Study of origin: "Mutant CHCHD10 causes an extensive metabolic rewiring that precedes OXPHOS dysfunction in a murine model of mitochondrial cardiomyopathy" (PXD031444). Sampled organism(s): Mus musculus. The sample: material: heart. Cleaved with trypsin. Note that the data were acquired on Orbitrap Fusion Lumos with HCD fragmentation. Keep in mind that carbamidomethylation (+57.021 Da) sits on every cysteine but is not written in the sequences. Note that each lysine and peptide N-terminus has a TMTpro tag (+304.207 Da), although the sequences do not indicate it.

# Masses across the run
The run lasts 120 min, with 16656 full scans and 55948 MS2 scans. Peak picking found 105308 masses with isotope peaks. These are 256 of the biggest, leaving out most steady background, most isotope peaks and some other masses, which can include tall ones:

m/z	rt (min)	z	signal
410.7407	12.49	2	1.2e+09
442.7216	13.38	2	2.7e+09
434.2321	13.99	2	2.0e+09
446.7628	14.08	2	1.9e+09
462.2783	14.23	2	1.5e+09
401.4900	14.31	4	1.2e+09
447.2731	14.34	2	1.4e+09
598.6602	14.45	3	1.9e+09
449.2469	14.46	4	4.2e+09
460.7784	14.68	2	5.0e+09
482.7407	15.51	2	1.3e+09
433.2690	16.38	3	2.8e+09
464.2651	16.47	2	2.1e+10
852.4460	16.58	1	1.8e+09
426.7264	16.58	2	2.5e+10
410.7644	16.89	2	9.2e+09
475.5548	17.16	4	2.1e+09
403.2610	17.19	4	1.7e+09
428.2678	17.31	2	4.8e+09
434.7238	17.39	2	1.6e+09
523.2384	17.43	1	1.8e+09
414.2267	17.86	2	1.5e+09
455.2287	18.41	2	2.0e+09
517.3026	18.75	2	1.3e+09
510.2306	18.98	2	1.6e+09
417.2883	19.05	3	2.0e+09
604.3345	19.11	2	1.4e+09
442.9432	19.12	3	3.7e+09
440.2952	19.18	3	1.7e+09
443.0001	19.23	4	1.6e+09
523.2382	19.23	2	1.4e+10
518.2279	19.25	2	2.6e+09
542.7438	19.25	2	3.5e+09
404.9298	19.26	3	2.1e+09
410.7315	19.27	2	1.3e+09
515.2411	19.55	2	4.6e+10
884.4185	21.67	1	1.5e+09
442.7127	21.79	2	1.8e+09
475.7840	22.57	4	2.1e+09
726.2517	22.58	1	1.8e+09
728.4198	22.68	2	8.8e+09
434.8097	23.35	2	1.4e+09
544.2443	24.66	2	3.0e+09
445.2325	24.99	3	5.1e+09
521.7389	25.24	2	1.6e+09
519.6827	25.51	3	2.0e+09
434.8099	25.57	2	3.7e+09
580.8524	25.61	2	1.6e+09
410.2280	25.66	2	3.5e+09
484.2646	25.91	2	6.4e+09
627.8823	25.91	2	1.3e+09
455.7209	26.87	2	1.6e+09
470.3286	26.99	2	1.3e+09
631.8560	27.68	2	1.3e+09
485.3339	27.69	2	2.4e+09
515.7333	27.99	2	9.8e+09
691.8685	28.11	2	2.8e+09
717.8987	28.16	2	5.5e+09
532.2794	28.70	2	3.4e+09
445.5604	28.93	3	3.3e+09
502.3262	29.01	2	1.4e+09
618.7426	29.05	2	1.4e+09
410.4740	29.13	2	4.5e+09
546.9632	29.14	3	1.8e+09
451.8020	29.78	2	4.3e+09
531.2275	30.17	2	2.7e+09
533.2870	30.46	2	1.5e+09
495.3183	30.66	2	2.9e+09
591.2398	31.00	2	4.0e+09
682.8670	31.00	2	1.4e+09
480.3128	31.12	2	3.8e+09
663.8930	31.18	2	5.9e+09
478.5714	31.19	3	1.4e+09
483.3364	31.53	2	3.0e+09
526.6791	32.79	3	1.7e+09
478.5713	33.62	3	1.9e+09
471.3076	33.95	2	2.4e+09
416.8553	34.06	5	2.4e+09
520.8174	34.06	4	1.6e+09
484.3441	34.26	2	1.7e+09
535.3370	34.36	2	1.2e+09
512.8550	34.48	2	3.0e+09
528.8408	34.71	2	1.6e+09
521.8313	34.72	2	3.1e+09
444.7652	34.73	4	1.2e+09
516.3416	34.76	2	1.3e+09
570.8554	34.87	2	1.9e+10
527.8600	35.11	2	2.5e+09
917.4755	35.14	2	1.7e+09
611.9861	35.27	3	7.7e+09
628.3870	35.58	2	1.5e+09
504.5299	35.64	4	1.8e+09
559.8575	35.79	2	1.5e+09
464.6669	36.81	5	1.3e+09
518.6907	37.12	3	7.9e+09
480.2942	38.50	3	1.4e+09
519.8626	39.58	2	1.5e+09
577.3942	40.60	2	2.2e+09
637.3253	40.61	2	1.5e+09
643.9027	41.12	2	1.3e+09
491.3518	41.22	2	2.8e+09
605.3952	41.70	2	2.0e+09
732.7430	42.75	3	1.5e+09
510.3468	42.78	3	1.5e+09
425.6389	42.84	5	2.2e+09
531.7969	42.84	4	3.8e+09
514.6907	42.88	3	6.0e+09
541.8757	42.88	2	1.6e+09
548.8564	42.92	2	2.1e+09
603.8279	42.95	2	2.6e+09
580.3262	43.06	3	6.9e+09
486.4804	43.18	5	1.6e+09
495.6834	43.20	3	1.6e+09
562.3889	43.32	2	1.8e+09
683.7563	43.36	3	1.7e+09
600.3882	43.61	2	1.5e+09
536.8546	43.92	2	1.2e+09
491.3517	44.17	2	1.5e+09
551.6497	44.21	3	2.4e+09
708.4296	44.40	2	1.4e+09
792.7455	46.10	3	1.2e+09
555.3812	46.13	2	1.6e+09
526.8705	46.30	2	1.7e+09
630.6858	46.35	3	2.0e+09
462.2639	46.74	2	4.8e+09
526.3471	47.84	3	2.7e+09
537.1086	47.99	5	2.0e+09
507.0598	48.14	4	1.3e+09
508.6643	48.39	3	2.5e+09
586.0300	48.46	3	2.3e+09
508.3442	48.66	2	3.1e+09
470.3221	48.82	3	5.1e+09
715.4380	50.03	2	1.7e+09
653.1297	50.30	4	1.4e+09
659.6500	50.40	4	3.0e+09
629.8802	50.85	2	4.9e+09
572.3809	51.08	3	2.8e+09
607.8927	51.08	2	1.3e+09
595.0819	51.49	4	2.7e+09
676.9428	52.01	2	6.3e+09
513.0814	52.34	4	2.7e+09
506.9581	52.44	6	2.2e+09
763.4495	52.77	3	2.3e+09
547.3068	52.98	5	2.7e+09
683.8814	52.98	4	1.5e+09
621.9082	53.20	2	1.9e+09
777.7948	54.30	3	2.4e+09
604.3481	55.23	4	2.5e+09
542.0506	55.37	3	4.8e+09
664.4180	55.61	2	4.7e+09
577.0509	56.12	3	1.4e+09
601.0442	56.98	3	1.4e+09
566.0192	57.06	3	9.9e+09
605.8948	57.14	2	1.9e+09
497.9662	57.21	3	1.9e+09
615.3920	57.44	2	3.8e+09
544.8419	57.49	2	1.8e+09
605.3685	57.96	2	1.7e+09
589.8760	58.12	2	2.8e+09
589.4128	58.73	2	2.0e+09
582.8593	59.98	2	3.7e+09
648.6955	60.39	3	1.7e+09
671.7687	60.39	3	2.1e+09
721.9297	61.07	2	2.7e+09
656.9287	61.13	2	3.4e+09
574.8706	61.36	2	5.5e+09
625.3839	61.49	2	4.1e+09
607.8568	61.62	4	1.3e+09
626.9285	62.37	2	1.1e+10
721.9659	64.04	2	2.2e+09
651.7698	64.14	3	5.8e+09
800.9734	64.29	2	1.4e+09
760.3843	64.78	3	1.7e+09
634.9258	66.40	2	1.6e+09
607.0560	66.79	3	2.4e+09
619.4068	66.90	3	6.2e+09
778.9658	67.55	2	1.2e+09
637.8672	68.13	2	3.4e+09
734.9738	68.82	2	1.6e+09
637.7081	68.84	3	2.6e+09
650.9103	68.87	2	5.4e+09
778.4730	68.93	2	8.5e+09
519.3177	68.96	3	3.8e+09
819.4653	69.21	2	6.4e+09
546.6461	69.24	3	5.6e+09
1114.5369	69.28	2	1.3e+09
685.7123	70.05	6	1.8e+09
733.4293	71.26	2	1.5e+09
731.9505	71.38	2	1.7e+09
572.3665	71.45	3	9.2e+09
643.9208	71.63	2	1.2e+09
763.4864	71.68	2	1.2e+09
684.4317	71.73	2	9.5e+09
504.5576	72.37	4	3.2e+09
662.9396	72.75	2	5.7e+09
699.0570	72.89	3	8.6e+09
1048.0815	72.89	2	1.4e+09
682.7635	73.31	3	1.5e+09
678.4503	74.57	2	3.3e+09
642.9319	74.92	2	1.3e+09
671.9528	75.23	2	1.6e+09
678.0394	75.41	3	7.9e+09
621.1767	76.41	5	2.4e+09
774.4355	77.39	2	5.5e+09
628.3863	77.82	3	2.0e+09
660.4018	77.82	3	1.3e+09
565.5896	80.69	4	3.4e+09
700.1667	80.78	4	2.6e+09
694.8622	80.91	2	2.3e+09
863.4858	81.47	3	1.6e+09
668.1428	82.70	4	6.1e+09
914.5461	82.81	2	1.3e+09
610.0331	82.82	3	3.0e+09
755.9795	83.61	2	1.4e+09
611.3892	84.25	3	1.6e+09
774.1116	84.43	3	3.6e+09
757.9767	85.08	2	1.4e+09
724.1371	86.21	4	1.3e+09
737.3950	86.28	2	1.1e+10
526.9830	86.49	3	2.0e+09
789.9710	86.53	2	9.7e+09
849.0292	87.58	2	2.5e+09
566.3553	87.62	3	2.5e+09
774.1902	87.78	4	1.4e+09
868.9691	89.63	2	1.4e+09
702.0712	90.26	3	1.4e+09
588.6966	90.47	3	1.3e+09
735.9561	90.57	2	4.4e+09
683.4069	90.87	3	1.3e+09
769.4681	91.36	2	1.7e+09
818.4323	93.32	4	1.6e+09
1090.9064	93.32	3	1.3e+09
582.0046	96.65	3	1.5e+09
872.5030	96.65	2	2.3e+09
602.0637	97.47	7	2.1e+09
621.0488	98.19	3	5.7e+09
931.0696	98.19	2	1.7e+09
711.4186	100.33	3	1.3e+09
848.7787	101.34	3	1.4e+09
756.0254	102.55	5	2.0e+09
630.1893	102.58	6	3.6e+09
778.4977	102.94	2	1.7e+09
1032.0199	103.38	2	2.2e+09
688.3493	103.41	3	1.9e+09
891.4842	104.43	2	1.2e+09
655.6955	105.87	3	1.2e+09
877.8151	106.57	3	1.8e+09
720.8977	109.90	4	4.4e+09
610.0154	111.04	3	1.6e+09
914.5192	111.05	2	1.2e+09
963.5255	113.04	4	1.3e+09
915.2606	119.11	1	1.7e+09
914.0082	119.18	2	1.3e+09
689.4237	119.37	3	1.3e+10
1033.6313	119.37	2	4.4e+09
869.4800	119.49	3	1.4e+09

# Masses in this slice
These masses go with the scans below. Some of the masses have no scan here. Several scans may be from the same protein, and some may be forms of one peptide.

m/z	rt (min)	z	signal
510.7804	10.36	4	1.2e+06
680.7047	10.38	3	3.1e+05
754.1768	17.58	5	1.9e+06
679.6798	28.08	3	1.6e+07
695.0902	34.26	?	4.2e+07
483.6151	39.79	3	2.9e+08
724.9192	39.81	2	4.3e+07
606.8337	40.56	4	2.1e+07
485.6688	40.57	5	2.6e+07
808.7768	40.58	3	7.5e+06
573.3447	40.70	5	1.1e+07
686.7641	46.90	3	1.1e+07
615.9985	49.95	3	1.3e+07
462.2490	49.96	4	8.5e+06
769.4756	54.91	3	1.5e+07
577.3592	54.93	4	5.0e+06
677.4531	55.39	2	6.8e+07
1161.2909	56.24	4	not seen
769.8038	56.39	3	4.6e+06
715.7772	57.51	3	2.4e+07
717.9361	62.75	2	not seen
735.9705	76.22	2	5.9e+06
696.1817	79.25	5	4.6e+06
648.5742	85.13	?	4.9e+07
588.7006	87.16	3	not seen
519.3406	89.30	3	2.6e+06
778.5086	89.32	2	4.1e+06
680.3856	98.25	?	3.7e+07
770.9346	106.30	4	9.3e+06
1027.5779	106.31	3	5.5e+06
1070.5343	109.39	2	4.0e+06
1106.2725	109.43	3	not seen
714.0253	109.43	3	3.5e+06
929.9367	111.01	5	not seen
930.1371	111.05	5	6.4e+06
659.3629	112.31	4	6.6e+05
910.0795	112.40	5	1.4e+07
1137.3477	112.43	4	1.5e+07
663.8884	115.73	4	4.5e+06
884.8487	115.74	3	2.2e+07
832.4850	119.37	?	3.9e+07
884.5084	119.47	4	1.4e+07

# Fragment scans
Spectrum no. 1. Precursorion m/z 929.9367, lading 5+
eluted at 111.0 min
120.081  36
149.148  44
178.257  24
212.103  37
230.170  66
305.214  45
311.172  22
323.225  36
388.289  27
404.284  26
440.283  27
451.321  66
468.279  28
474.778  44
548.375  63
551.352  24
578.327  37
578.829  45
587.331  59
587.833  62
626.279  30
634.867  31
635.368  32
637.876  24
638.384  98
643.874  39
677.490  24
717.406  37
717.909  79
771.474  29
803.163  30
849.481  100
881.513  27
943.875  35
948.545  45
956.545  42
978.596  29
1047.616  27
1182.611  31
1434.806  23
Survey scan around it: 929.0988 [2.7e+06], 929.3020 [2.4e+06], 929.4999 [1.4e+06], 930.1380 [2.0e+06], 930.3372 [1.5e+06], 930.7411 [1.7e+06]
Peak annotations:
120.081 immonium F
305.214 intact tag
311.172 internal PNV
404.284 b1
551.352 b2
638.384 b3
771.474 y6
849.481 b5
943.875 y20³⁺
948.545 b6
956.545 y14²⁺
1047.616 b7
Candidates, best first: {"VFSPNVVNLTLVDLPGMTKVPVGDQPKDIELQIR as its M+1 isotope": "medium, 70%", "VFSPNVVN[Deamidated]LTLVDLPGMTKVPVGDQPKDIELQIR": "very low, 15%"}
Either deamidation, or the instrument picked a heavier isotope.

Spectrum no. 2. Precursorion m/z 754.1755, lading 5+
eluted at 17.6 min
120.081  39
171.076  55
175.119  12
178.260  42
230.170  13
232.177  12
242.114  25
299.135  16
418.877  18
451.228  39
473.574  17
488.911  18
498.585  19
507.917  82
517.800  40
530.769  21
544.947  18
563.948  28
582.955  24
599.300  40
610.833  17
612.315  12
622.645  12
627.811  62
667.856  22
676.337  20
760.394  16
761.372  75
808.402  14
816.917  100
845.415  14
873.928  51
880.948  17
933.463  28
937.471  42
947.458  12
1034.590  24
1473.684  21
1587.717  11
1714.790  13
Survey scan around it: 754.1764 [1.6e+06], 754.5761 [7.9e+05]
Peak annotations:
120.081 immonium F
171.076 internal GP[Oxidation]
175.119 y1
242.114 internal P[Oxidation]GA
299.135 internal P[Oxidation]GQ
418.877 b10³⁺
451.228 b11³⁺
488.911 b12³⁺
507.917 b13³⁺
517.800 y7²⁺
530.769 b8²⁺
544.947 y13³⁺
563.948 b15³⁺
582.955 b16³⁺
599.300 b9²⁺
610.833 y9²⁺
627.811 b10²⁺
667.856 y10²⁺
676.337 b11²⁺
760.394 y12²⁺
761.372 b13²⁺
808.402 y13-NH3²⁺
816.917 y13²⁺
845.415 b15²⁺
873.928 b16²⁺
880.948 y15²⁺
937.471 y16²⁺
947.458 b17²⁺
1034.590 y7
Candidates, best first: {"GGP[Oxidation]GERGEHGPP[Oxidation]GPAGFP[Oxidation]GAP[Oxidation]GQNGEP[Oxidation]GAKGER": "medium, 65%"}

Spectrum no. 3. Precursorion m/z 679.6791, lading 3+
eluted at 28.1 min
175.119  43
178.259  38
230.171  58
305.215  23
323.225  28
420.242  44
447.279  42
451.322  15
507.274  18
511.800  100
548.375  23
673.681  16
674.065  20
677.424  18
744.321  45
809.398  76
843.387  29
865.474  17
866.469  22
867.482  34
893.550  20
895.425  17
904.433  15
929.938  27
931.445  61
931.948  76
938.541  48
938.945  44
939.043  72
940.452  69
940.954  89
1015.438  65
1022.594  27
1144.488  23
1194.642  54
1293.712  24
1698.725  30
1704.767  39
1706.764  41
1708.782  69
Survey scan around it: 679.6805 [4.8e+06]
Peak annotations:
175.119 y1
305.215 intact tag
420.242 b1
447.279 y5²⁺
511.800 y6²⁺
673.681 precursor-NH3³⁺
677.424 y3-NH3
893.550 y5
1022.594 y6
1194.642 y8
1293.712 y9
Candidates, best first: {"DCYVGDEAQSKR as its M+1 isotope": "fairly high, 90%"}

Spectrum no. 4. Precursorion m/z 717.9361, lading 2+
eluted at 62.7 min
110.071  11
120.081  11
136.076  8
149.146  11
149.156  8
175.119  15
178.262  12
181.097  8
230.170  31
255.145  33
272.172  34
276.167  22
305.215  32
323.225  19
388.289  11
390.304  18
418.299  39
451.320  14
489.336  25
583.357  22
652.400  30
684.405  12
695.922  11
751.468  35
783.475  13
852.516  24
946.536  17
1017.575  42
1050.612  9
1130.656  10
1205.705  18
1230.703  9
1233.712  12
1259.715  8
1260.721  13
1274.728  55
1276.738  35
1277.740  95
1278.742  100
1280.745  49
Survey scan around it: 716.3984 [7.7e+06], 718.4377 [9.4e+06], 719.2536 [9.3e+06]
Peak annotations:
136.076 immonium Y
175.119 y1
255.145 y2-NH3
272.172 y2
305.215 intact tag
390.304 a1
418.299 b1
489.336 b2
583.357 y5
652.400 b3
684.405 y6
751.468 b4
783.475 y7
852.516 b5
946.536 y8
1017.575 y9
1050.612 b7
Candidates, best first: {"LAYVTPTIPR": "high, 99%"}

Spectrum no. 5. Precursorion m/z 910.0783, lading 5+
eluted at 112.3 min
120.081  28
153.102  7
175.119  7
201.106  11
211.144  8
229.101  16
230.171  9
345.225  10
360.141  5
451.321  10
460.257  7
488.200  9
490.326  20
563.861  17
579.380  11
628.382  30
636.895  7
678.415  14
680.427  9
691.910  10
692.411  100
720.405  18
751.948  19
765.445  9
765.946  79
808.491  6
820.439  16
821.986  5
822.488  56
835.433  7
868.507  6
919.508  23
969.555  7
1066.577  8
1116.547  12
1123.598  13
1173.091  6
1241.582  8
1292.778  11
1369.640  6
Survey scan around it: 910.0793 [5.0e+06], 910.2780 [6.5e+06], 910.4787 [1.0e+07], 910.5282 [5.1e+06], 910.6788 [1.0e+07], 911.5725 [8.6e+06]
Peak annotations:
120.081 immonium F
175.119 y1
201.106 internal PM-CO
211.144 internal LP
229.101 internal PM
345.225 y3
360.141 internal PMM
488.200 internal PMMQ
490.326 b3²⁺
563.861 b4²⁺
628.382 b5²⁺
692.411 b6²⁺
720.405 y6
765.946 b7²⁺
822.488 b8²⁺
835.433 y7
1116.547 y17²⁺
1173.091 y18²⁺
1241.582 y11
1369.640 y12
Candidates, best first: {"KIEFEQFLPMMQAISNNKDQGGYEDFVEGLR": "fairly high, 90%"}
Another precursor seems to contribute: LTGEDVFGITVPLITSTTGAK (3+), giving y1 451.321, y3 579.380, y4 680.427, b5 820.439, y6 868.507, b6 919.508, y7 969.555, b7 1066.577, b8 1123.598, y10 1292.778

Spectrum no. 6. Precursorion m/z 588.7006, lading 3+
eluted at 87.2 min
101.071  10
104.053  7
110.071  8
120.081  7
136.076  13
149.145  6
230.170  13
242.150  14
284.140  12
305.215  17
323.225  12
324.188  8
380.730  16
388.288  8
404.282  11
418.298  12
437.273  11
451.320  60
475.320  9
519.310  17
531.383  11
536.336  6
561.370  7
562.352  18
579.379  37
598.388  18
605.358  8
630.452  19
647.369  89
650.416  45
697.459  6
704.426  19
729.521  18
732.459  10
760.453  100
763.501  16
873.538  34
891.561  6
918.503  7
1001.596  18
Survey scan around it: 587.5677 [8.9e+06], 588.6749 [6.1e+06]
Peak annotations:
101.071 immonium Q
242.150 internal QL
305.215 intact tag
404.282 b1
451.320 y1
519.310 b2
561.370 y2-H2O
562.352 y2-NH3
579.379 y2
647.369 b3
650.416 y3
732.459 a4
760.453 b4
763.501 y4
873.538 b5
891.561 y5
1001.596 b6
Candidates, best first: {"VDQLLQLAQK": "high, 99%"}

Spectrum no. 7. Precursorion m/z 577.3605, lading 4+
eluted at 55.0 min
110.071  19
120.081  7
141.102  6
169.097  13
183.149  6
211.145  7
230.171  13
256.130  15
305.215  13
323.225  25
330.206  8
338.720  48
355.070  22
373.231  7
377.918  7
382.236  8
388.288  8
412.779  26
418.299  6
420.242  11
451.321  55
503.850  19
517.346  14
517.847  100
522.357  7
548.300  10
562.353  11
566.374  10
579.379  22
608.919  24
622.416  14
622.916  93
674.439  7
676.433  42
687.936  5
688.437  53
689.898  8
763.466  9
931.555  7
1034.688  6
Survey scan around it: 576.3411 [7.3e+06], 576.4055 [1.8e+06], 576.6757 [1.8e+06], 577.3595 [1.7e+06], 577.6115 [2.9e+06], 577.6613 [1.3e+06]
Peak annotations:
141.102 internal PA-CO
169.097 internal PA
183.149 internal PI-CO
211.145 internal PI
256.130 internal PAS
305.215 intact tag
330.206 y3-NH3²⁺
338.720 y3²⁺
373.231 y4-H2O²⁺
382.236 y4²⁺
412.779 b2²⁺
451.321 y1
517.847 b4²⁺
562.353 y2-NH3
566.374 b5²⁺
579.379 y2
622.916 b6²⁺
676.433 y3
688.437 b7²⁺
763.466 y4
931.555 y6
1034.688 b4
Candidates, best first: {"SKPIPIMPASPQK": "high, 99%"}

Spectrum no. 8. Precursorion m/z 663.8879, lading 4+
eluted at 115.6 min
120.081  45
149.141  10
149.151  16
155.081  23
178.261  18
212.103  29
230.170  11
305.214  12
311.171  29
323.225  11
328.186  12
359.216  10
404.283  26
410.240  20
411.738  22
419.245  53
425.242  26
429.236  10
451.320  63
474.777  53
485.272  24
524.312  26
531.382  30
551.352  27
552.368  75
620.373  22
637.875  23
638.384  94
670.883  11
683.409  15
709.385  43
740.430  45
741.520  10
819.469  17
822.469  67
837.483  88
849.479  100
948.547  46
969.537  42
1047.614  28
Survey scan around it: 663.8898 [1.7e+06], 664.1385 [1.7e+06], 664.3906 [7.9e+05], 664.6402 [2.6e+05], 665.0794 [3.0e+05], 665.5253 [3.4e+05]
Peak annotations:
120.081 immonium F
155.081 internal PG
212.103 internal PN
305.214 intact tag
311.171 internal PNV
328.186 internal LVD
404.283 b1
410.240 y5-H2O²⁺
419.245 y5²⁺
425.242 internal VDLP
429.236 internal TLVD
451.320 y1
551.352 b2
552.368 y2
620.373 b3-H2O
638.384 b3
683.409 y3
740.430 y4
819.469 y5-H2O
837.483 y5
849.479 b5
948.547 b6
1047.614 b7
Candidates, best first: {"VFSPNVVNLTLVDLPGMTK": "high, 99%"}

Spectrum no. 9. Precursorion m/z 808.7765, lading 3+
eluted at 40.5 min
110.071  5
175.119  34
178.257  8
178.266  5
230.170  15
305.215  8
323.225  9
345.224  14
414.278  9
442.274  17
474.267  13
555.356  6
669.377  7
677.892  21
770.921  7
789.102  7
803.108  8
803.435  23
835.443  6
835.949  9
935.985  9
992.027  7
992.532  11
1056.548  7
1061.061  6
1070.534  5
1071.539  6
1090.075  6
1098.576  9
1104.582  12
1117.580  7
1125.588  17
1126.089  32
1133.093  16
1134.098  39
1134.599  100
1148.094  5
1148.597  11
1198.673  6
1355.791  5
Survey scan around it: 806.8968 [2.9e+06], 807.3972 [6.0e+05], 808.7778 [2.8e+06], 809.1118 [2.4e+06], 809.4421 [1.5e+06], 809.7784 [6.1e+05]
Peak annotations:
110.071 immonium H
175.119 y1
305.215 intact tag
345.224 y3
414.278 a1
442.274 b1
474.267 y4
555.356 b2
669.377 y8-NH3²⁺
677.892 y8²⁺
770.921 y10²⁺
835.443 y11²⁺
835.949 y11²⁺ isotope
992.027 y14²⁺
992.532 y14²⁺ isotope
1070.534 b7
1071.539 b7 isotope
1090.075 b13²⁺
1198.673 y7
Candidates, best first: {"HIAEEADRKYEEVAR": "high, 99%"}

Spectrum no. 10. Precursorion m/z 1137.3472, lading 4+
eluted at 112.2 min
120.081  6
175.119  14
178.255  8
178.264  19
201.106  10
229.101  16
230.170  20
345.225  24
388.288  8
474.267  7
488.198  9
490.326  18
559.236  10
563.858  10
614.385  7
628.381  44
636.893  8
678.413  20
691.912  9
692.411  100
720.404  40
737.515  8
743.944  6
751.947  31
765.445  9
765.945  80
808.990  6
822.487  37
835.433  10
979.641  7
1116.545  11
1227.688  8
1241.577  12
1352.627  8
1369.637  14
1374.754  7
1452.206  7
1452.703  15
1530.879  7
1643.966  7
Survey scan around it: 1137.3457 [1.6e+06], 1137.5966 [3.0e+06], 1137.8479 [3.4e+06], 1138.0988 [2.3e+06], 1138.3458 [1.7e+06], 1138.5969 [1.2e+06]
The same neutral mass as scan 5, at another charge and at about the same time. Recurring here: scan 5's b8²⁺, y1, y3, y6, y7, y11, y12 and y17²⁺.
Peak annotations:
120.081 immonium F
175.119 y1
201.106 internal PM-CO
229.101 internal PM
345.225 y3
474.267 y4
488.198 internal PMMQ
490.326 b3²⁺
559.236 internal PMMQA
563.858 b4²⁺
628.381 b5²⁺
692.411 b6²⁺
720.404 y6
737.515 b1
765.945 b7²⁺
822.487 b8²⁺
835.433 y7
979.641 b3
1116.545 y17²⁺
1241.577 y11
1369.637 y12
1452.206 y23²⁺
1452.703 y23²⁺ isotope
1530.879 b7
1643.966 b8
Candidates, best first: {"KIEFEQFLPMMQAISNNKDQGGYEDFVEGLR": "high, 99%"}

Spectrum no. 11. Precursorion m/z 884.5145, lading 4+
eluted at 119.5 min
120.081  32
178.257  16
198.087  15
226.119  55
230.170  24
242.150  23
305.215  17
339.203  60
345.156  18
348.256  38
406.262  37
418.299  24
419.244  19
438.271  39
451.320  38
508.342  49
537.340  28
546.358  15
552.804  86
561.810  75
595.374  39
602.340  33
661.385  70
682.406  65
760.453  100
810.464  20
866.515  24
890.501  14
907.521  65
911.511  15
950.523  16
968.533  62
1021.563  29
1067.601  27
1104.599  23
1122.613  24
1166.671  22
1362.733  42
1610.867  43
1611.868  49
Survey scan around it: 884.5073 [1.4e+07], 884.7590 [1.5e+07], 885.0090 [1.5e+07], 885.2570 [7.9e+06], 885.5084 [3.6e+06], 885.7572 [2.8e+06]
Peak annotations:
120.081 immonium F
226.119 internal PQ
242.150 internal IQ
305.215 intact tag
339.203 internal QLP
418.299 b1
438.271 internal PQIV
451.320 y1
508.342 y2
537.340 internal PQIVV
546.358 b2
595.374 y3
661.385 b3
682.406 y4
760.453 b4
810.464 y5
890.501 b5-NH3
907.521 b5
911.511 y6
950.523 y7-H2O
968.533 y7
1021.563 b6
1067.601 y8
1104.599 b7-H2O
1122.613 b7
1166.671 y9
Candidates, best first: {"LQDVFNTVGADIIQLPQIVVVGTQSSGK": "fairly high, 90%"}

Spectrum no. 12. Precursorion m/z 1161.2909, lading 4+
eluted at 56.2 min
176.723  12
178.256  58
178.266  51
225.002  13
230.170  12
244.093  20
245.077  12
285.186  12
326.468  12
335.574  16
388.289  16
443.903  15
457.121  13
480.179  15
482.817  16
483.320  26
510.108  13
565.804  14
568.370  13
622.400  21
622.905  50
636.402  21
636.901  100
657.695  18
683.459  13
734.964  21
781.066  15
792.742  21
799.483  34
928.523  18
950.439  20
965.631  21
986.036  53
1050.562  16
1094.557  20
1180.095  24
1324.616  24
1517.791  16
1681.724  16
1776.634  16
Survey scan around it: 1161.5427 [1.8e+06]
Peak annotations:
244.093 internal DQ
245.077 internal ED
483.320 b3²⁺
568.370 b5²⁺
636.901 b6²⁺
657.695 b12³⁺
734.964 b8²⁺
799.483 b9²⁺
928.523 b11²⁺
965.631 b3
986.036 b12²⁺
1050.562 b13²⁺
1094.557 y7
1180.095 b16²⁺
1324.616 y9
Candidates, best first: {"LKDLGHPVEEEDESGDQEDDDDEIDDGDKDQDI": "fairly high, 90%"}

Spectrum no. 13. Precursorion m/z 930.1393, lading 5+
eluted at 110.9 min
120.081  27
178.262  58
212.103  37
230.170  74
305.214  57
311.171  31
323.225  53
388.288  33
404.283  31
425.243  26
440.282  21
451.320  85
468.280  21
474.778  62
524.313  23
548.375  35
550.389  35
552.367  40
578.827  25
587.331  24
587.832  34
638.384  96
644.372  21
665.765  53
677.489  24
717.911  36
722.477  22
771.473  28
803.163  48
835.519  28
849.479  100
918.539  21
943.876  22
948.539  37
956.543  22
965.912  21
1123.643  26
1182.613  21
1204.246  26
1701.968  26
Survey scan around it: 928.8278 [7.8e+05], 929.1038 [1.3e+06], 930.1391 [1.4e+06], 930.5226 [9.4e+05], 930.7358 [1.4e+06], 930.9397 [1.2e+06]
Peak annotations:
120.081 immonium F
305.214 intact tag
311.171 internal PNV
404.283 b1
638.384 b3
771.473 y6
849.479 b5
918.539 internal PGMTKV
943.876 y20³⁺
948.539 b6
956.543 y14²⁺
Candidates, best first: {"VFSPNVVNLTLVDLPGMTKVPVGDQPKDIELQIR as its M+2 isotope": "low, 40%", "VFSPNVVN[Deamidated]LTLVDLPGMTKVPVGDQPKDIELQIR as its M+1 isotope": "very low, 15%"}
Either deamidation, or the instrument picked a heavier isotope.

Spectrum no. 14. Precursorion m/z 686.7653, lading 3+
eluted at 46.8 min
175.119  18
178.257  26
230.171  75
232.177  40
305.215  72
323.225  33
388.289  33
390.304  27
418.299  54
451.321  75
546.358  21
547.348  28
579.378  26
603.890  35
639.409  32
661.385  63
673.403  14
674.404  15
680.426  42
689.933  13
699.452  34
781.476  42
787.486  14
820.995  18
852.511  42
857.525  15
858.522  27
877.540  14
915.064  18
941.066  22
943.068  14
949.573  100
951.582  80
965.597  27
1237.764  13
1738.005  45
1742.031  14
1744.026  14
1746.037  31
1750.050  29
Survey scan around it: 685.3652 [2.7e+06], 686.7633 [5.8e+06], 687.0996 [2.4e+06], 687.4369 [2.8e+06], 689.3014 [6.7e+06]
Peak annotations:
305.215 intact tag
390.304 a1
418.299 b1
451.321 y1
546.358 b2
547.348 b4²⁺
579.378 y2
603.890 b5²⁺
639.409 b6²⁺
661.385 b3
680.426 y3
689.933 b7²⁺
699.452 y7²⁺
781.476 y4
820.995 y9²⁺
852.511 y5
965.597 y6
Candidates, best first: {"LQDKLATTQK": "high, 99%"}

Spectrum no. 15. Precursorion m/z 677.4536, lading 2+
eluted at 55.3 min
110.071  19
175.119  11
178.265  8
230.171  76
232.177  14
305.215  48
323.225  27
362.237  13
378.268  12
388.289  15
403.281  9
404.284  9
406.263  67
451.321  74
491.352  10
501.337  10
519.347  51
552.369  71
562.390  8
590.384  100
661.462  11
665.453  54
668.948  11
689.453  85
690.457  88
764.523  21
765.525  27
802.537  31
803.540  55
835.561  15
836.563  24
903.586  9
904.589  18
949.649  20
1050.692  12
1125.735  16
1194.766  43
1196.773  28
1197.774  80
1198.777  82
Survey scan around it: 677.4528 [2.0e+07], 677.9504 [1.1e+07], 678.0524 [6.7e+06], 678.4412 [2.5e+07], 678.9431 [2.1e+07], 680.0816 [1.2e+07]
Peak annotations:
305.215 intact tag
378.268 a1
406.263 b1
451.321 y1
491.352 a2
501.337 b2-H2O
519.347 b2
552.369 y2
562.390 a3
590.384 b3
661.462 a4
665.453 y3
689.453 b4
764.523 y4
802.537 b5
835.561 y5
903.586 b6
Candidates, best first: {"TLAVITK": "high, 99%"}

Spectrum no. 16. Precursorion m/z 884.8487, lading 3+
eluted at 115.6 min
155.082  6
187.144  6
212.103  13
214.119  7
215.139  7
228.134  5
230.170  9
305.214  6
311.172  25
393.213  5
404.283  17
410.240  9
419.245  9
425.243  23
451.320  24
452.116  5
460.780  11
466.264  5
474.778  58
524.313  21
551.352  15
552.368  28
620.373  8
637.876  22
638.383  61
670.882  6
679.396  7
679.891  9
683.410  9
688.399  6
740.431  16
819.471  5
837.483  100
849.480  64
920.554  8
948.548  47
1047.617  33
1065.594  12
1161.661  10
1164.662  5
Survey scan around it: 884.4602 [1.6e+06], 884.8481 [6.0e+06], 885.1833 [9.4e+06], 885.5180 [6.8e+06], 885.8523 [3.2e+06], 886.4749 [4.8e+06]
Same neutral mass as scan 8, in a different charge state and at about the same time. The peaks in common include that scan's b6, b7, y1, y2, y3, y4, y5 and y5²⁺.
Peak annotations:
155.082 internal PG
187.144 internal LT-CO
212.103 internal PN
214.119 internal NV
215.139 internal LT
228.134 internal NL
305.214 intact tag
311.172 internal PNV
404.283 b1
410.240 y5-H2O²⁺
419.245 y5²⁺
425.243 internal VDLP
451.320 y1
551.352 b2
552.368 y2
620.373 b3-H2O
638.383 b3
683.410 y3
740.431 y4
819.471 y5-H2O
837.483 y5
849.480 b5
920.554 a6
948.548 b6
1047.617 b7
1065.594 y7
1161.661 b8
1164.662 y8
Candidates, best first: {"VFSPNVVNLTLVDLPGMTK": "high, 99%"}

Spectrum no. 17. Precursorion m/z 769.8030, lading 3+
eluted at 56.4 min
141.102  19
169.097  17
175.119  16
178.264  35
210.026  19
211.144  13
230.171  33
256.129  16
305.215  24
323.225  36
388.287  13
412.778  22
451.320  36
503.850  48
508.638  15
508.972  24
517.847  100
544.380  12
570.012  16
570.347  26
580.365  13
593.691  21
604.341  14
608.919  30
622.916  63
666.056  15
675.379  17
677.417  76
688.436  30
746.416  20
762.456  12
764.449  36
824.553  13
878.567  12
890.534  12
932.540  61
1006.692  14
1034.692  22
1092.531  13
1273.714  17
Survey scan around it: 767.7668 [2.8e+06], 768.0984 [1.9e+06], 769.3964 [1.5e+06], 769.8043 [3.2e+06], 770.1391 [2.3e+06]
Compared with scan 7, the neutral mass is about 0.97 Da heavier. The peaks in common include that scan's b2²⁺, b4, b4²⁺, b6²⁺, b7²⁺ and y1. Moved by the same mass: that scan's y2 to 580.365, y3 to 677.417, y4 to 764.449, y6 to 932.540.
Peak annotations:
141.102 internal PA-CO
169.097 internal PA
211.144 internal PI
256.129 internal PAS
305.215 intact tag
412.778 b2²⁺
451.320 y1
517.847 b4²⁺
580.365 y2
622.916 b6²⁺
677.417 y3
688.436 b7²⁺
764.449 y4
824.553 b2
932.540 y6
1006.692 a4
1034.692 b4
1273.714 y9
Candidates, best first: {"SKPIPIMPASPQ[Deamidated]K": "high, 99%"}

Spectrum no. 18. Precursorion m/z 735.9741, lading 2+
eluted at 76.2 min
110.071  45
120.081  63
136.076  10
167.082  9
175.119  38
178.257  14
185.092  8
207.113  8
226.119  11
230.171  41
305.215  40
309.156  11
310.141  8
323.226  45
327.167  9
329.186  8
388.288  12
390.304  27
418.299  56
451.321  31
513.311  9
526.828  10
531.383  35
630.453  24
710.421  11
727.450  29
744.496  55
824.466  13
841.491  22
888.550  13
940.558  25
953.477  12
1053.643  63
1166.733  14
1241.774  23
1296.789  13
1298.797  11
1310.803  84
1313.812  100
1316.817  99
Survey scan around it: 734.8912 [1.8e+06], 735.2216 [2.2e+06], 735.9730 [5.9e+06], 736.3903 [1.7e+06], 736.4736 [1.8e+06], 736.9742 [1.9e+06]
Peak annotations:
175.119 y1
305.215 intact tag
309.156 internal PQT-H2O
327.167 internal PQT
390.304 a1
418.299 b1
531.383 b2
630.453 b3
710.421 y6-NH3
727.450 y6
744.496 b4
824.466 y7-NH3
841.491 y7
940.558 y8
1053.643 y9
Candidates, best first: {"IIVNPQTILR": "high, 99%"}

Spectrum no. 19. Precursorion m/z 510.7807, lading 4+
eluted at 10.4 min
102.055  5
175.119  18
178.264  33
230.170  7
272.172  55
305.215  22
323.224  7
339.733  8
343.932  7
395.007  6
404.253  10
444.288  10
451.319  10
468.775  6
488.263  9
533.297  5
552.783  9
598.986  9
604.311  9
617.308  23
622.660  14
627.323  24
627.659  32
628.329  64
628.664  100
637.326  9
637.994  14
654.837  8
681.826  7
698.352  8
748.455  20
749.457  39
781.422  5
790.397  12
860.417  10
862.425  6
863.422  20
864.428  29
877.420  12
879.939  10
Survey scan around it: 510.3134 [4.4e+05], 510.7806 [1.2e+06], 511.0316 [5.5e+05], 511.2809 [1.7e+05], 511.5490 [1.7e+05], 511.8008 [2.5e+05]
Peak annotations:
102.055 immonium E
175.119 y1
305.215 intact tag
339.733 y3²⁺
404.253 y4²⁺
468.775 y5²⁺
488.263 b7²⁺
533.297 y6²⁺
552.783 b8²⁺
598.986 b11³⁺
617.308 b9²⁺
622.660 b12³⁺
654.837 y9²⁺
681.826 b10²⁺
698.352 y10²⁺
790.397 y12²⁺
Candidates, best first: {"RPSSGGEEEEKAR": "high, 99%"}

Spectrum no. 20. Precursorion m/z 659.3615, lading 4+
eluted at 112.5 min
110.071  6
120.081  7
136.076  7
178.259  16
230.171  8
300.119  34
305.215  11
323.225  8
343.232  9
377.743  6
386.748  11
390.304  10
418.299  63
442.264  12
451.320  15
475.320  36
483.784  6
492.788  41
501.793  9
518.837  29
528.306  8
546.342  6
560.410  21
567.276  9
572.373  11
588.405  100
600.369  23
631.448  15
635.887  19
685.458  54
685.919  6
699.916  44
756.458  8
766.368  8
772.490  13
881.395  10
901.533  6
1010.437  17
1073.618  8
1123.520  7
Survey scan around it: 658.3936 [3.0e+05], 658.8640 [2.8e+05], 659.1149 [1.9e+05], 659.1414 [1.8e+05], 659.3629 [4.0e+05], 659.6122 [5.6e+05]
Peak annotations:
120.081 immonium F
136.076 immonium Y
305.215 intact tag
390.304 a1
418.299 b1
518.837 b4²⁺
600.369 b5²⁺
635.887 b6²⁺
699.916 b7²⁺
756.458 b8²⁺
766.368 y6
881.395 y7
1010.437 y8
1123.520 y9
Candidates, best first: {"IKADYAQLLEDMQNAFR": "high, 99%"}

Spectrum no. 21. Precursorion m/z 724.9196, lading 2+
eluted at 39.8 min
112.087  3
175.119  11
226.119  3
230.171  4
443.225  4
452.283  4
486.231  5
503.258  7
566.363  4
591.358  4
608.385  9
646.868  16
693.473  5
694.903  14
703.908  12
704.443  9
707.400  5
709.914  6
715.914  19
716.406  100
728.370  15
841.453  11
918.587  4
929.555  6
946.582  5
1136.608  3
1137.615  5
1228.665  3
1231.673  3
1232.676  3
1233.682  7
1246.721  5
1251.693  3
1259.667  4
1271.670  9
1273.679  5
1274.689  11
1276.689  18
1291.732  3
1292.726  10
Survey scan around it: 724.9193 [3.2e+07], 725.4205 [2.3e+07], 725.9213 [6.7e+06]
Peak annotations:
112.087 immonium R-NH3
175.119 y1
226.119 internal PQ
452.283 b1
486.231 y5-NH3
503.258 y5
591.358 b2-NH3
608.385 b2
693.473 a3
704.443 b3-NH3
715.914 precursor-H2O²⁺
716.406 precursor-NH3²⁺
728.370 y7
841.453 y8
918.587 a5
929.555 b5-NH3
946.582 b5
Candidates, best first: {"FRLPQPSSGR": "high, 99%"}

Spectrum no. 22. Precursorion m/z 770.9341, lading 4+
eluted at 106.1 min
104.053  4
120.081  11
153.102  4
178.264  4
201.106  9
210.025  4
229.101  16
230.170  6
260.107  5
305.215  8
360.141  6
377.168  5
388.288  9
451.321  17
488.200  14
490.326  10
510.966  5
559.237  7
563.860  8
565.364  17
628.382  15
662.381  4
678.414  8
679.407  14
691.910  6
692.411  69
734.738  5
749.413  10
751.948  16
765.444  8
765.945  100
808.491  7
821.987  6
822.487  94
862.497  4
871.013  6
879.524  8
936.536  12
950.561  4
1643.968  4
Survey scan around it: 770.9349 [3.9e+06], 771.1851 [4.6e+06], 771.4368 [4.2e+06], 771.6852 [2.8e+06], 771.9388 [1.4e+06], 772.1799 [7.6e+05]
Relative to scan 5, this peptide measures about 1465.65 Da lighter. Recurring here: that scan's b3²⁺, b4²⁺, b5²⁺, b6²⁺, b7²⁺ and b8²⁺.
Peak annotations:
104.053 immonium M
120.081 immonium F
201.106 internal PM-CO
229.101 internal PM
260.107 internal MQ
305.215 intact tag
360.141 internal PMM
451.321 y1
488.200 internal PMMQ
490.326 b3²⁺
559.237 internal PMMQA
563.860 b4²⁺
565.364 y2
628.382 b5²⁺
662.381 y3-NH3
679.407 y3
692.411 b6²⁺
749.413 y4-NH3
765.945 b7²⁺
822.487 b8²⁺
862.497 y5-NH3
871.013 b9²⁺
879.524 y5
936.536 b10²⁺
950.561 y6
1643.968 b8
Candidates, best first: {"KIEFEQFLPMMQAISNNK": "high, 99%"}

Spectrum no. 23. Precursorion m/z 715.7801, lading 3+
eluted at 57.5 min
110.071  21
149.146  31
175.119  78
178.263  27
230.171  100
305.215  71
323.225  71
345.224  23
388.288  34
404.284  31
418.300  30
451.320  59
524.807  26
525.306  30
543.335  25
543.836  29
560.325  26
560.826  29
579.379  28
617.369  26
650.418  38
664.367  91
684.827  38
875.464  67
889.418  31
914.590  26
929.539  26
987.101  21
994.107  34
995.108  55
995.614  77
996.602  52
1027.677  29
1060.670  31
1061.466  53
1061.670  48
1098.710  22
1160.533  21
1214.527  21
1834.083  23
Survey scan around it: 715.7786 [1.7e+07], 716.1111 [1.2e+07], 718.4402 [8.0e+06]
Peak annotations:
305.215 intact tag
451.320 y1
543.335 b4²⁺
543.836 b4²⁺ isotope
579.379 y2
650.418 y3
1060.670 y7
Candidates, best first: {"SNFKPSLLAQK": "fairly high, 90%"}

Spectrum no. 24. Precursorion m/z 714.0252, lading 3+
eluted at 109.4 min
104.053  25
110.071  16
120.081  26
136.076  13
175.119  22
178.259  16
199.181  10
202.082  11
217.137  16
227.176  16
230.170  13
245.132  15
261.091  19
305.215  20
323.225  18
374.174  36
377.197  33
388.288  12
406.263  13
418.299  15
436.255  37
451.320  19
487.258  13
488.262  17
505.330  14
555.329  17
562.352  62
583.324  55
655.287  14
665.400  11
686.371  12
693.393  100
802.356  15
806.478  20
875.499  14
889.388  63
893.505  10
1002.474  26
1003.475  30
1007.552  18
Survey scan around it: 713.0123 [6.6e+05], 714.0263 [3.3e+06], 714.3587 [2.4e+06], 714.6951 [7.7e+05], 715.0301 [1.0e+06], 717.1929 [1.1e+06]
Peak annotations:
104.053 immonium M
120.081 immonium F
136.076 immonium Y
175.119 y1
202.082 internal SN
217.137 internal ML-CO
245.132 internal ML
305.215 intact tag
377.197 y3
406.263 b1
505.330 b2
562.352 b3
655.287 y5
665.400 a4
693.393 b4
802.356 y6
806.478 b5
875.499 b6-H2O
889.388 y7
893.505 b6
1002.474 y8
1003.475 y8 isotope
1007.552 b7
Candidates, best first: {"TVGMLSNMISFYDMAR": "high, 99%"}

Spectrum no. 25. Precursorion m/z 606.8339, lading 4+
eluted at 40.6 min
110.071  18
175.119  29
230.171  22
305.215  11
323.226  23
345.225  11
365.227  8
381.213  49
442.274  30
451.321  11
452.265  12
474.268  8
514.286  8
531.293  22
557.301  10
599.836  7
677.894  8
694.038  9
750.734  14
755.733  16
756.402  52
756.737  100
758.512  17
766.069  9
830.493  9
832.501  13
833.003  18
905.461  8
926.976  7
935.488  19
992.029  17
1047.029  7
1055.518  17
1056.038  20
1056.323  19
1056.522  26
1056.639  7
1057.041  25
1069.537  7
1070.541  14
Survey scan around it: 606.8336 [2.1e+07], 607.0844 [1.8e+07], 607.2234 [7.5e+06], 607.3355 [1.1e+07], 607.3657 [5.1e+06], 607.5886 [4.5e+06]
The same neutral mass as scan 9, at another charge and at about the same time. Shared peaks include that scan's b1, b7, y1, y3, y4, y8²⁺ and y14²⁺.
Peak annotations:
110.071 immonium H
175.119 y1
305.215 intact tag
345.225 y3
442.274 b1
452.265 y8³⁺
474.268 y4
514.286 y10³⁺
557.301 y11³⁺
677.894 y8²⁺
694.038 b12³⁺
750.734 b14³⁺
926.976 y13-NH3²⁺
935.488 y13²⁺
992.029 y14²⁺
1070.541 b7
Candidates, best first: {"HIAEEADRKYEEVAR": "high, 99%"}

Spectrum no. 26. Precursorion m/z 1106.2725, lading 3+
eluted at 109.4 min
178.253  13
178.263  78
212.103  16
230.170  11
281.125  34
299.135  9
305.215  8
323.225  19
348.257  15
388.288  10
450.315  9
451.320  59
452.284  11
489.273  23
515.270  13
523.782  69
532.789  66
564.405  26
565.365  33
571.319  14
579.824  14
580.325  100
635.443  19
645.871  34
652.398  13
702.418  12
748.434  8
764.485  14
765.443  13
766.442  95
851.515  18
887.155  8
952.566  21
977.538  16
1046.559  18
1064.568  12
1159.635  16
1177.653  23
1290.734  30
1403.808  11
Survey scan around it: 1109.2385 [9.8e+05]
Peak annotations:
212.103 internal NP
281.125 internal SNP-H2O
299.135 internal SNP
305.215 intact tag
451.320 y1
452.284 b1
564.405 y2
565.365 b2
635.443 y3
652.398 b3
748.434 b4-H2O
764.485 y4
766.442 b4
851.515 y5
952.566 y6
977.538 b6
1046.559 b7-H2O
1064.568 b7
1159.635 b8-H2O
1177.653 b8
1290.734 b9
1403.808 b10
Candidates, best first: {"FISNPNSIILAVTAANTDM[Oxidation]ATSEALK": "high, 99%"}

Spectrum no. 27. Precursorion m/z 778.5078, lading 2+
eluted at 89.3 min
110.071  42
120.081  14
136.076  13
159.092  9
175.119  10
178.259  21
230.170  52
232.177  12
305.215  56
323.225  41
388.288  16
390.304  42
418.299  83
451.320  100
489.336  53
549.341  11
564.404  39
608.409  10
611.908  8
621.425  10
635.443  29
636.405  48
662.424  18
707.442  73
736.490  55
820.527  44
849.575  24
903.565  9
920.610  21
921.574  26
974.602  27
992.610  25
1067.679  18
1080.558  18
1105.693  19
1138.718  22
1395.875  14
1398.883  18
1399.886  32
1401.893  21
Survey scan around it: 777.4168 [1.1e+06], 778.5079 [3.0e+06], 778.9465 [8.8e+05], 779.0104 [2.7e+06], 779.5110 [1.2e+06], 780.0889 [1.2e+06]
Peak annotations:
120.081 immonium F
305.215 intact tag
390.304 a1
418.299 b1
451.320 y1
489.336 b2
564.404 y2
608.409 a3
635.443 y3
636.405 b3
707.442 b4
736.490 y4
820.527 b5
849.575 y5
903.565 b6-H2O
920.610 y6
921.574 b6
974.602 b7-H2O
992.610 b7
1067.679 y7
1105.693 b8
1138.718 y8
Candidates, best first: {"IAFAITAIK": "high, 99%"}

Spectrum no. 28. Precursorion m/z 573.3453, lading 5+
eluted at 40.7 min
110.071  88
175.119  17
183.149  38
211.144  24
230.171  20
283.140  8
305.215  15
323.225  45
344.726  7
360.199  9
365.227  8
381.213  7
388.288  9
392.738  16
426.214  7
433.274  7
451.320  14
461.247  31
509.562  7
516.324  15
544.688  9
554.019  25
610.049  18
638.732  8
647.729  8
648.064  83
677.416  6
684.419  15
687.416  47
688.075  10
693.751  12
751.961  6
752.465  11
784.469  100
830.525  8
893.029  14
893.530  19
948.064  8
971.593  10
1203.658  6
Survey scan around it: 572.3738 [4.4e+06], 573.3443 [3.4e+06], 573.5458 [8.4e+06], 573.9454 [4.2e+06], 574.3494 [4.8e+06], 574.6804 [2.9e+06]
Peak annotations:
110.071 immonium H
175.119 y1
183.149 internal LP-CO
211.144 internal LP
283.140 internal PAN
305.215 intact tag
344.726 b3²⁺
360.199 y3
392.738 y7²⁺
433.274 b1
461.247 y4
516.324 b8³⁺
554.019 b9³⁺
610.049 b11³⁺
648.064 b12³⁺
687.416 y6
693.751 b13³⁺
784.469 y7
830.525 b9²⁺
971.593 b12²⁺
1203.658 y11
Candidates, best first: {"QVRPVTEKLPANHPLLTGQR": "high, 99%"}

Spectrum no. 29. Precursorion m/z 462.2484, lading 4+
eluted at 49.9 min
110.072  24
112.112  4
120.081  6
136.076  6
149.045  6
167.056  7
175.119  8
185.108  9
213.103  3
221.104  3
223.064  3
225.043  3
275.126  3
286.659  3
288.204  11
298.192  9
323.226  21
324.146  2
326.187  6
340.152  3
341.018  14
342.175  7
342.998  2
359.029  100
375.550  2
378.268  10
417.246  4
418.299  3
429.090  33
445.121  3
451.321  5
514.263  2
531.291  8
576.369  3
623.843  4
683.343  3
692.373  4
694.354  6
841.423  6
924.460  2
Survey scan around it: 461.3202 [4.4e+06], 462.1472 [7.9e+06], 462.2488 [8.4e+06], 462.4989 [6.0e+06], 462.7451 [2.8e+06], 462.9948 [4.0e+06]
Peak annotations:
110.072 immonium H
120.081 immonium F
136.076 immonium Y
175.119 y1
288.204 y2
417.246 y3
418.299 b1
514.263 y4-NH3
531.291 y4
694.354 y5
841.423 y6
924.460 y7-H2O
Candidates, best first: {"IWYHTFYNELR": "high, 99%"}

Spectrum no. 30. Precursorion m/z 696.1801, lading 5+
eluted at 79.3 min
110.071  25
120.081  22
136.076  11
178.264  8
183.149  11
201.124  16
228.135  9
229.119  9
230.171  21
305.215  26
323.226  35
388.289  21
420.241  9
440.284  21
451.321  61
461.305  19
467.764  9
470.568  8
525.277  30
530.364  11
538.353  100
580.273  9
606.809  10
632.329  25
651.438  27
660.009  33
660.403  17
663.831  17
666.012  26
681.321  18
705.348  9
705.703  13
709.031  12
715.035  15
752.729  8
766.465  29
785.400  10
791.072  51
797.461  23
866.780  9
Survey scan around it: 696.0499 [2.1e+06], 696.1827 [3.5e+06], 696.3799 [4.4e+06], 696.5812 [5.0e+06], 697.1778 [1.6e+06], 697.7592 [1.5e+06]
Peak annotations:
110.071 immonium H
120.081 immonium F
136.076 immonium Y
305.215 intact tag
467.764 b5²⁺
525.277 b6²⁺
606.809 b7²⁺
660.403 b3
663.831 b8²⁺
705.348 b9-H2O²⁺
797.461 b4
Candidates, best first: {"NLQHHDYNTYTFLDLNLDLSKFR as its M+1 isotope": "low, 55%"}

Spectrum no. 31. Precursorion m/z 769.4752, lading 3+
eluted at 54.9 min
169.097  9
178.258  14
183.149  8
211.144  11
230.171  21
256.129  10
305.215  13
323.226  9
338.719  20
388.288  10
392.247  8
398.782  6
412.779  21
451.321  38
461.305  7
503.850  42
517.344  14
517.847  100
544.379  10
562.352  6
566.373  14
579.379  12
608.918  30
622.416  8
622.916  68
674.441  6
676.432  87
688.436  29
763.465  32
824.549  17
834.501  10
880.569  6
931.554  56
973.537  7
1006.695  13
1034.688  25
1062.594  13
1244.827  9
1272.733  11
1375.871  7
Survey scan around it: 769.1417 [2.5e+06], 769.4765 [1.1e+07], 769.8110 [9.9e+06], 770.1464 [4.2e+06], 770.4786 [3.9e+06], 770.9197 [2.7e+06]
The same neutral mass as scan 7, in a different charge state and at about the same time. Recurring here: scan 7's b6²⁺, b7²⁺, y1, y2, y3, y3²⁺, y4 and y6.
Peak annotations:
169.097 internal PA
183.149 internal PI-CO
211.144 internal PI
256.129 internal PAS
305.215 intact tag
338.719 y3²⁺
392.247 b1
412.779 b2²⁺
451.321 y1
461.305 b3²⁺
517.847 b4²⁺
562.352 y2-NH3
566.373 b5²⁺
579.379 y2
622.916 b6²⁺
676.432 y3
688.436 b7²⁺
763.465 y4
824.549 b2
834.501 y5
931.554 y6
1006.695 a4
1034.688 b4
1062.594 y7
1244.827 b6
1272.733 y9
1375.871 b7
Candidates, best first: {"SKPIPIMPASPQK": "high, 99%"}

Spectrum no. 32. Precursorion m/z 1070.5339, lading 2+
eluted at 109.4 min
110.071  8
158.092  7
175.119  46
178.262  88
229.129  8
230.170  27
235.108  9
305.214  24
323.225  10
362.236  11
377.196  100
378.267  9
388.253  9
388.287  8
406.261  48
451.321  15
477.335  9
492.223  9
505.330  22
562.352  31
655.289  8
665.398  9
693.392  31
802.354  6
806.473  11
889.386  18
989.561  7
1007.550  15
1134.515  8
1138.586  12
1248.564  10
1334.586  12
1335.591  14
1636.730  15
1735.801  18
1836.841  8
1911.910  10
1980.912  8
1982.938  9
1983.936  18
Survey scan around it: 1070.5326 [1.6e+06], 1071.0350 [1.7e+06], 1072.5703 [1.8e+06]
The same neutral mass as scan 24, in a different charge state and at about the same time. Recurring here: that scan's b4, b5, b7, y1, y3, y5, y6 and y7.
Peak annotations:
158.092 y1-NH3
175.119 y1
229.129 y2-NH3
235.108 internal SF
305.214 intact tag
377.196 y3
378.267 a1
406.261 b1
477.335 a2
492.223 y4
505.330 b2
562.352 b3
655.289 y5
665.398 a4
693.392 b4
802.354 y6
806.473 b5
889.386 y7
1007.550 b7
1138.586 b8
1334.586 y11
1335.591 y11 isotope
Candidates, best first: {"TVGMLSNMISFYDMAR": "high, 99%"}

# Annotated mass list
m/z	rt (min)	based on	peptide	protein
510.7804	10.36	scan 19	RPSSGGEEEEKAR	Ccar2
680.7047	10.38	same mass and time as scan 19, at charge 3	RPSSGGEEEEKAR	Ccar2
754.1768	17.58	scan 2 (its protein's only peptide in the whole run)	GGP[Oxidation]GERGEHGPP[Oxidation]GPAGFP[Oxidation]GAP[Oxidation]GQNGEP[Oxidation]GAKGER (uncertain)	Col3a1, if the peptide is right (rests on one peptide)
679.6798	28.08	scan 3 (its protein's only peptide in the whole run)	DCYVGDEAQSKR as its M+1 isotope	Actbl2 (rests on one peptide)
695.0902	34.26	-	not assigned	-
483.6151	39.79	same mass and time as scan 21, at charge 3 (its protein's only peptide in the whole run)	FRLPQPSSGR	Ndufv3 (rests on one peptide)
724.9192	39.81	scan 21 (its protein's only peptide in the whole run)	FRLPQPSSGR	Ndufv3 (rests on one peptide)
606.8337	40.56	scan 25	HIAEEADRKYEEVAR	Tpm3
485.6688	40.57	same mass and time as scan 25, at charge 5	HIAEEADRKYEEVAR	Tpm3
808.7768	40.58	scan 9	HIAEEADRKYEEVAR	Tpm3
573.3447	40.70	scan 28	QVRPVTEKLPANHPLLTGQR	Atp6v1a
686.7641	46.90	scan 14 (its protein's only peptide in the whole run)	LQDKLATTQK	Mtln (rests on one peptide)
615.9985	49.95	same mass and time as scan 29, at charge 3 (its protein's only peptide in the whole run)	IWYHTFYNELR	Actbl2 (rests on one peptide)
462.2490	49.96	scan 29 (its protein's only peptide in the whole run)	IWYHTFYNELR	Actbl2 (rests on one peptide)
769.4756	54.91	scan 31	SKPIPIMPASPQK	Dnm1l
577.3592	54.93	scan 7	SKPIPIMPASPQK	Dnm1l
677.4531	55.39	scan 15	TLAVITK	Dnm1l
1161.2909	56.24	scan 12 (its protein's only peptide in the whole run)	LKDLGHPVEEEDESGDQEDDDDEIDDGDKDQDI	Uso1 (rests on one peptide)
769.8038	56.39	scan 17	SKPIPIMPASPQ[Deamidated]K	Dnm1l
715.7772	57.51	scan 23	SNFKPSLLAQK	Ap2m1
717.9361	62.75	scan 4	LAYVTPTIPR	Ppp1r12a
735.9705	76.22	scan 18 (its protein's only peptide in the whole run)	IIVNPQTILR	Mrpl21 (rests on one peptide)
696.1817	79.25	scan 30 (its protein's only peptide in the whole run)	NLQHHDYNTYTFLDLNLDLSKFR as its M+1 isotope (uncertain)	Ndufv3, if the peptide is right (rests on one peptide)
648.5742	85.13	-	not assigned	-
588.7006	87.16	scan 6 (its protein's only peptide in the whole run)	VDQLLQLAQK	Abcb10 (rests on one peptide)
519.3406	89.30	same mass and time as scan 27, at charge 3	IAFAITAIK	Rps18
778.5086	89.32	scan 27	IAFAITAIK	Rps18
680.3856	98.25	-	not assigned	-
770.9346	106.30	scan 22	KIEFEQFLPMMQAISNNK	Myl1
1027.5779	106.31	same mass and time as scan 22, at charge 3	KIEFEQFLPMMQAISNNK	Myl1
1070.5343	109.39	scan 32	TVGMLSNMISFYDMAR	Atp6v1a
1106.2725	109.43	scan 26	FISNPNSIILAVTAANTDM[Oxidation]ATSEALK	Dnm1l
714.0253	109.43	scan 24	TVGMLSNMISFYDMAR	Atp6v1a
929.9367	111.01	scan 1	VFSPNVVNLTLVDLPGMTKVPVGDQPKDIELQIR as its M+1 isotope (uncertain)	Dnm1l
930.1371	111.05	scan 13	VFSPNVVNLTLVDLPGMTKVPVGDQPKDIELQIR as its M+2 isotope (only a guess)	Dnm1l, if the peptide is right
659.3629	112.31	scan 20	IKADYAQLLEDMQNAFR	Atp6v1a
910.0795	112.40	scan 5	KIEFEQFLPMMQAISNNKDQGGYEDFVEGLR	Myl1
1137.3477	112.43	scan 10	KIEFEQFLPMMQAISNNKDQGGYEDFVEGLR	Myl1
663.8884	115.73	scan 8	VFSPNVVNLTLVDLPGMTK	Dnm1l
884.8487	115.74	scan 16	VFSPNVVNLTLVDLPGMTK	Dnm1l
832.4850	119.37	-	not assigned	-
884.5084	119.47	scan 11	LQDVFNTVGADIIQLPQIVVVGTQSSGK	Dnm1l

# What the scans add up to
- Scans 1, 7, 8, 11, 15, 16, 17, 26 and 31: 6 peptides of Dynamin-1-like protein (Dnm1l, Q8K1M6). These scans cover residues 11-38, 134-167, 173-198, 210-216 and 607-619 of its 736 residues. Scan 13 may belong here too.
- Scans 3 and 29: 2 peptides of Beta-actin-like protein 2 (Actbl2, Q8BFZ3). These scans cover residues 52-63 and 86-96 of its 376 residues.
- Scans 5, 10 and 22: 2 peptides of Myosin light chain 1/3, skeletal muscle isoform (Myl1, P05977). These scans cover residues 101-131 of its 188 residues.
- Scans 20, 24, 28 and 32: 3 peptides of V-type proton ATPase catalytic subunit A (Atp6v1a, P50516). These scans cover residues 213-232, 537-552 and 597-613 of its 617 residues.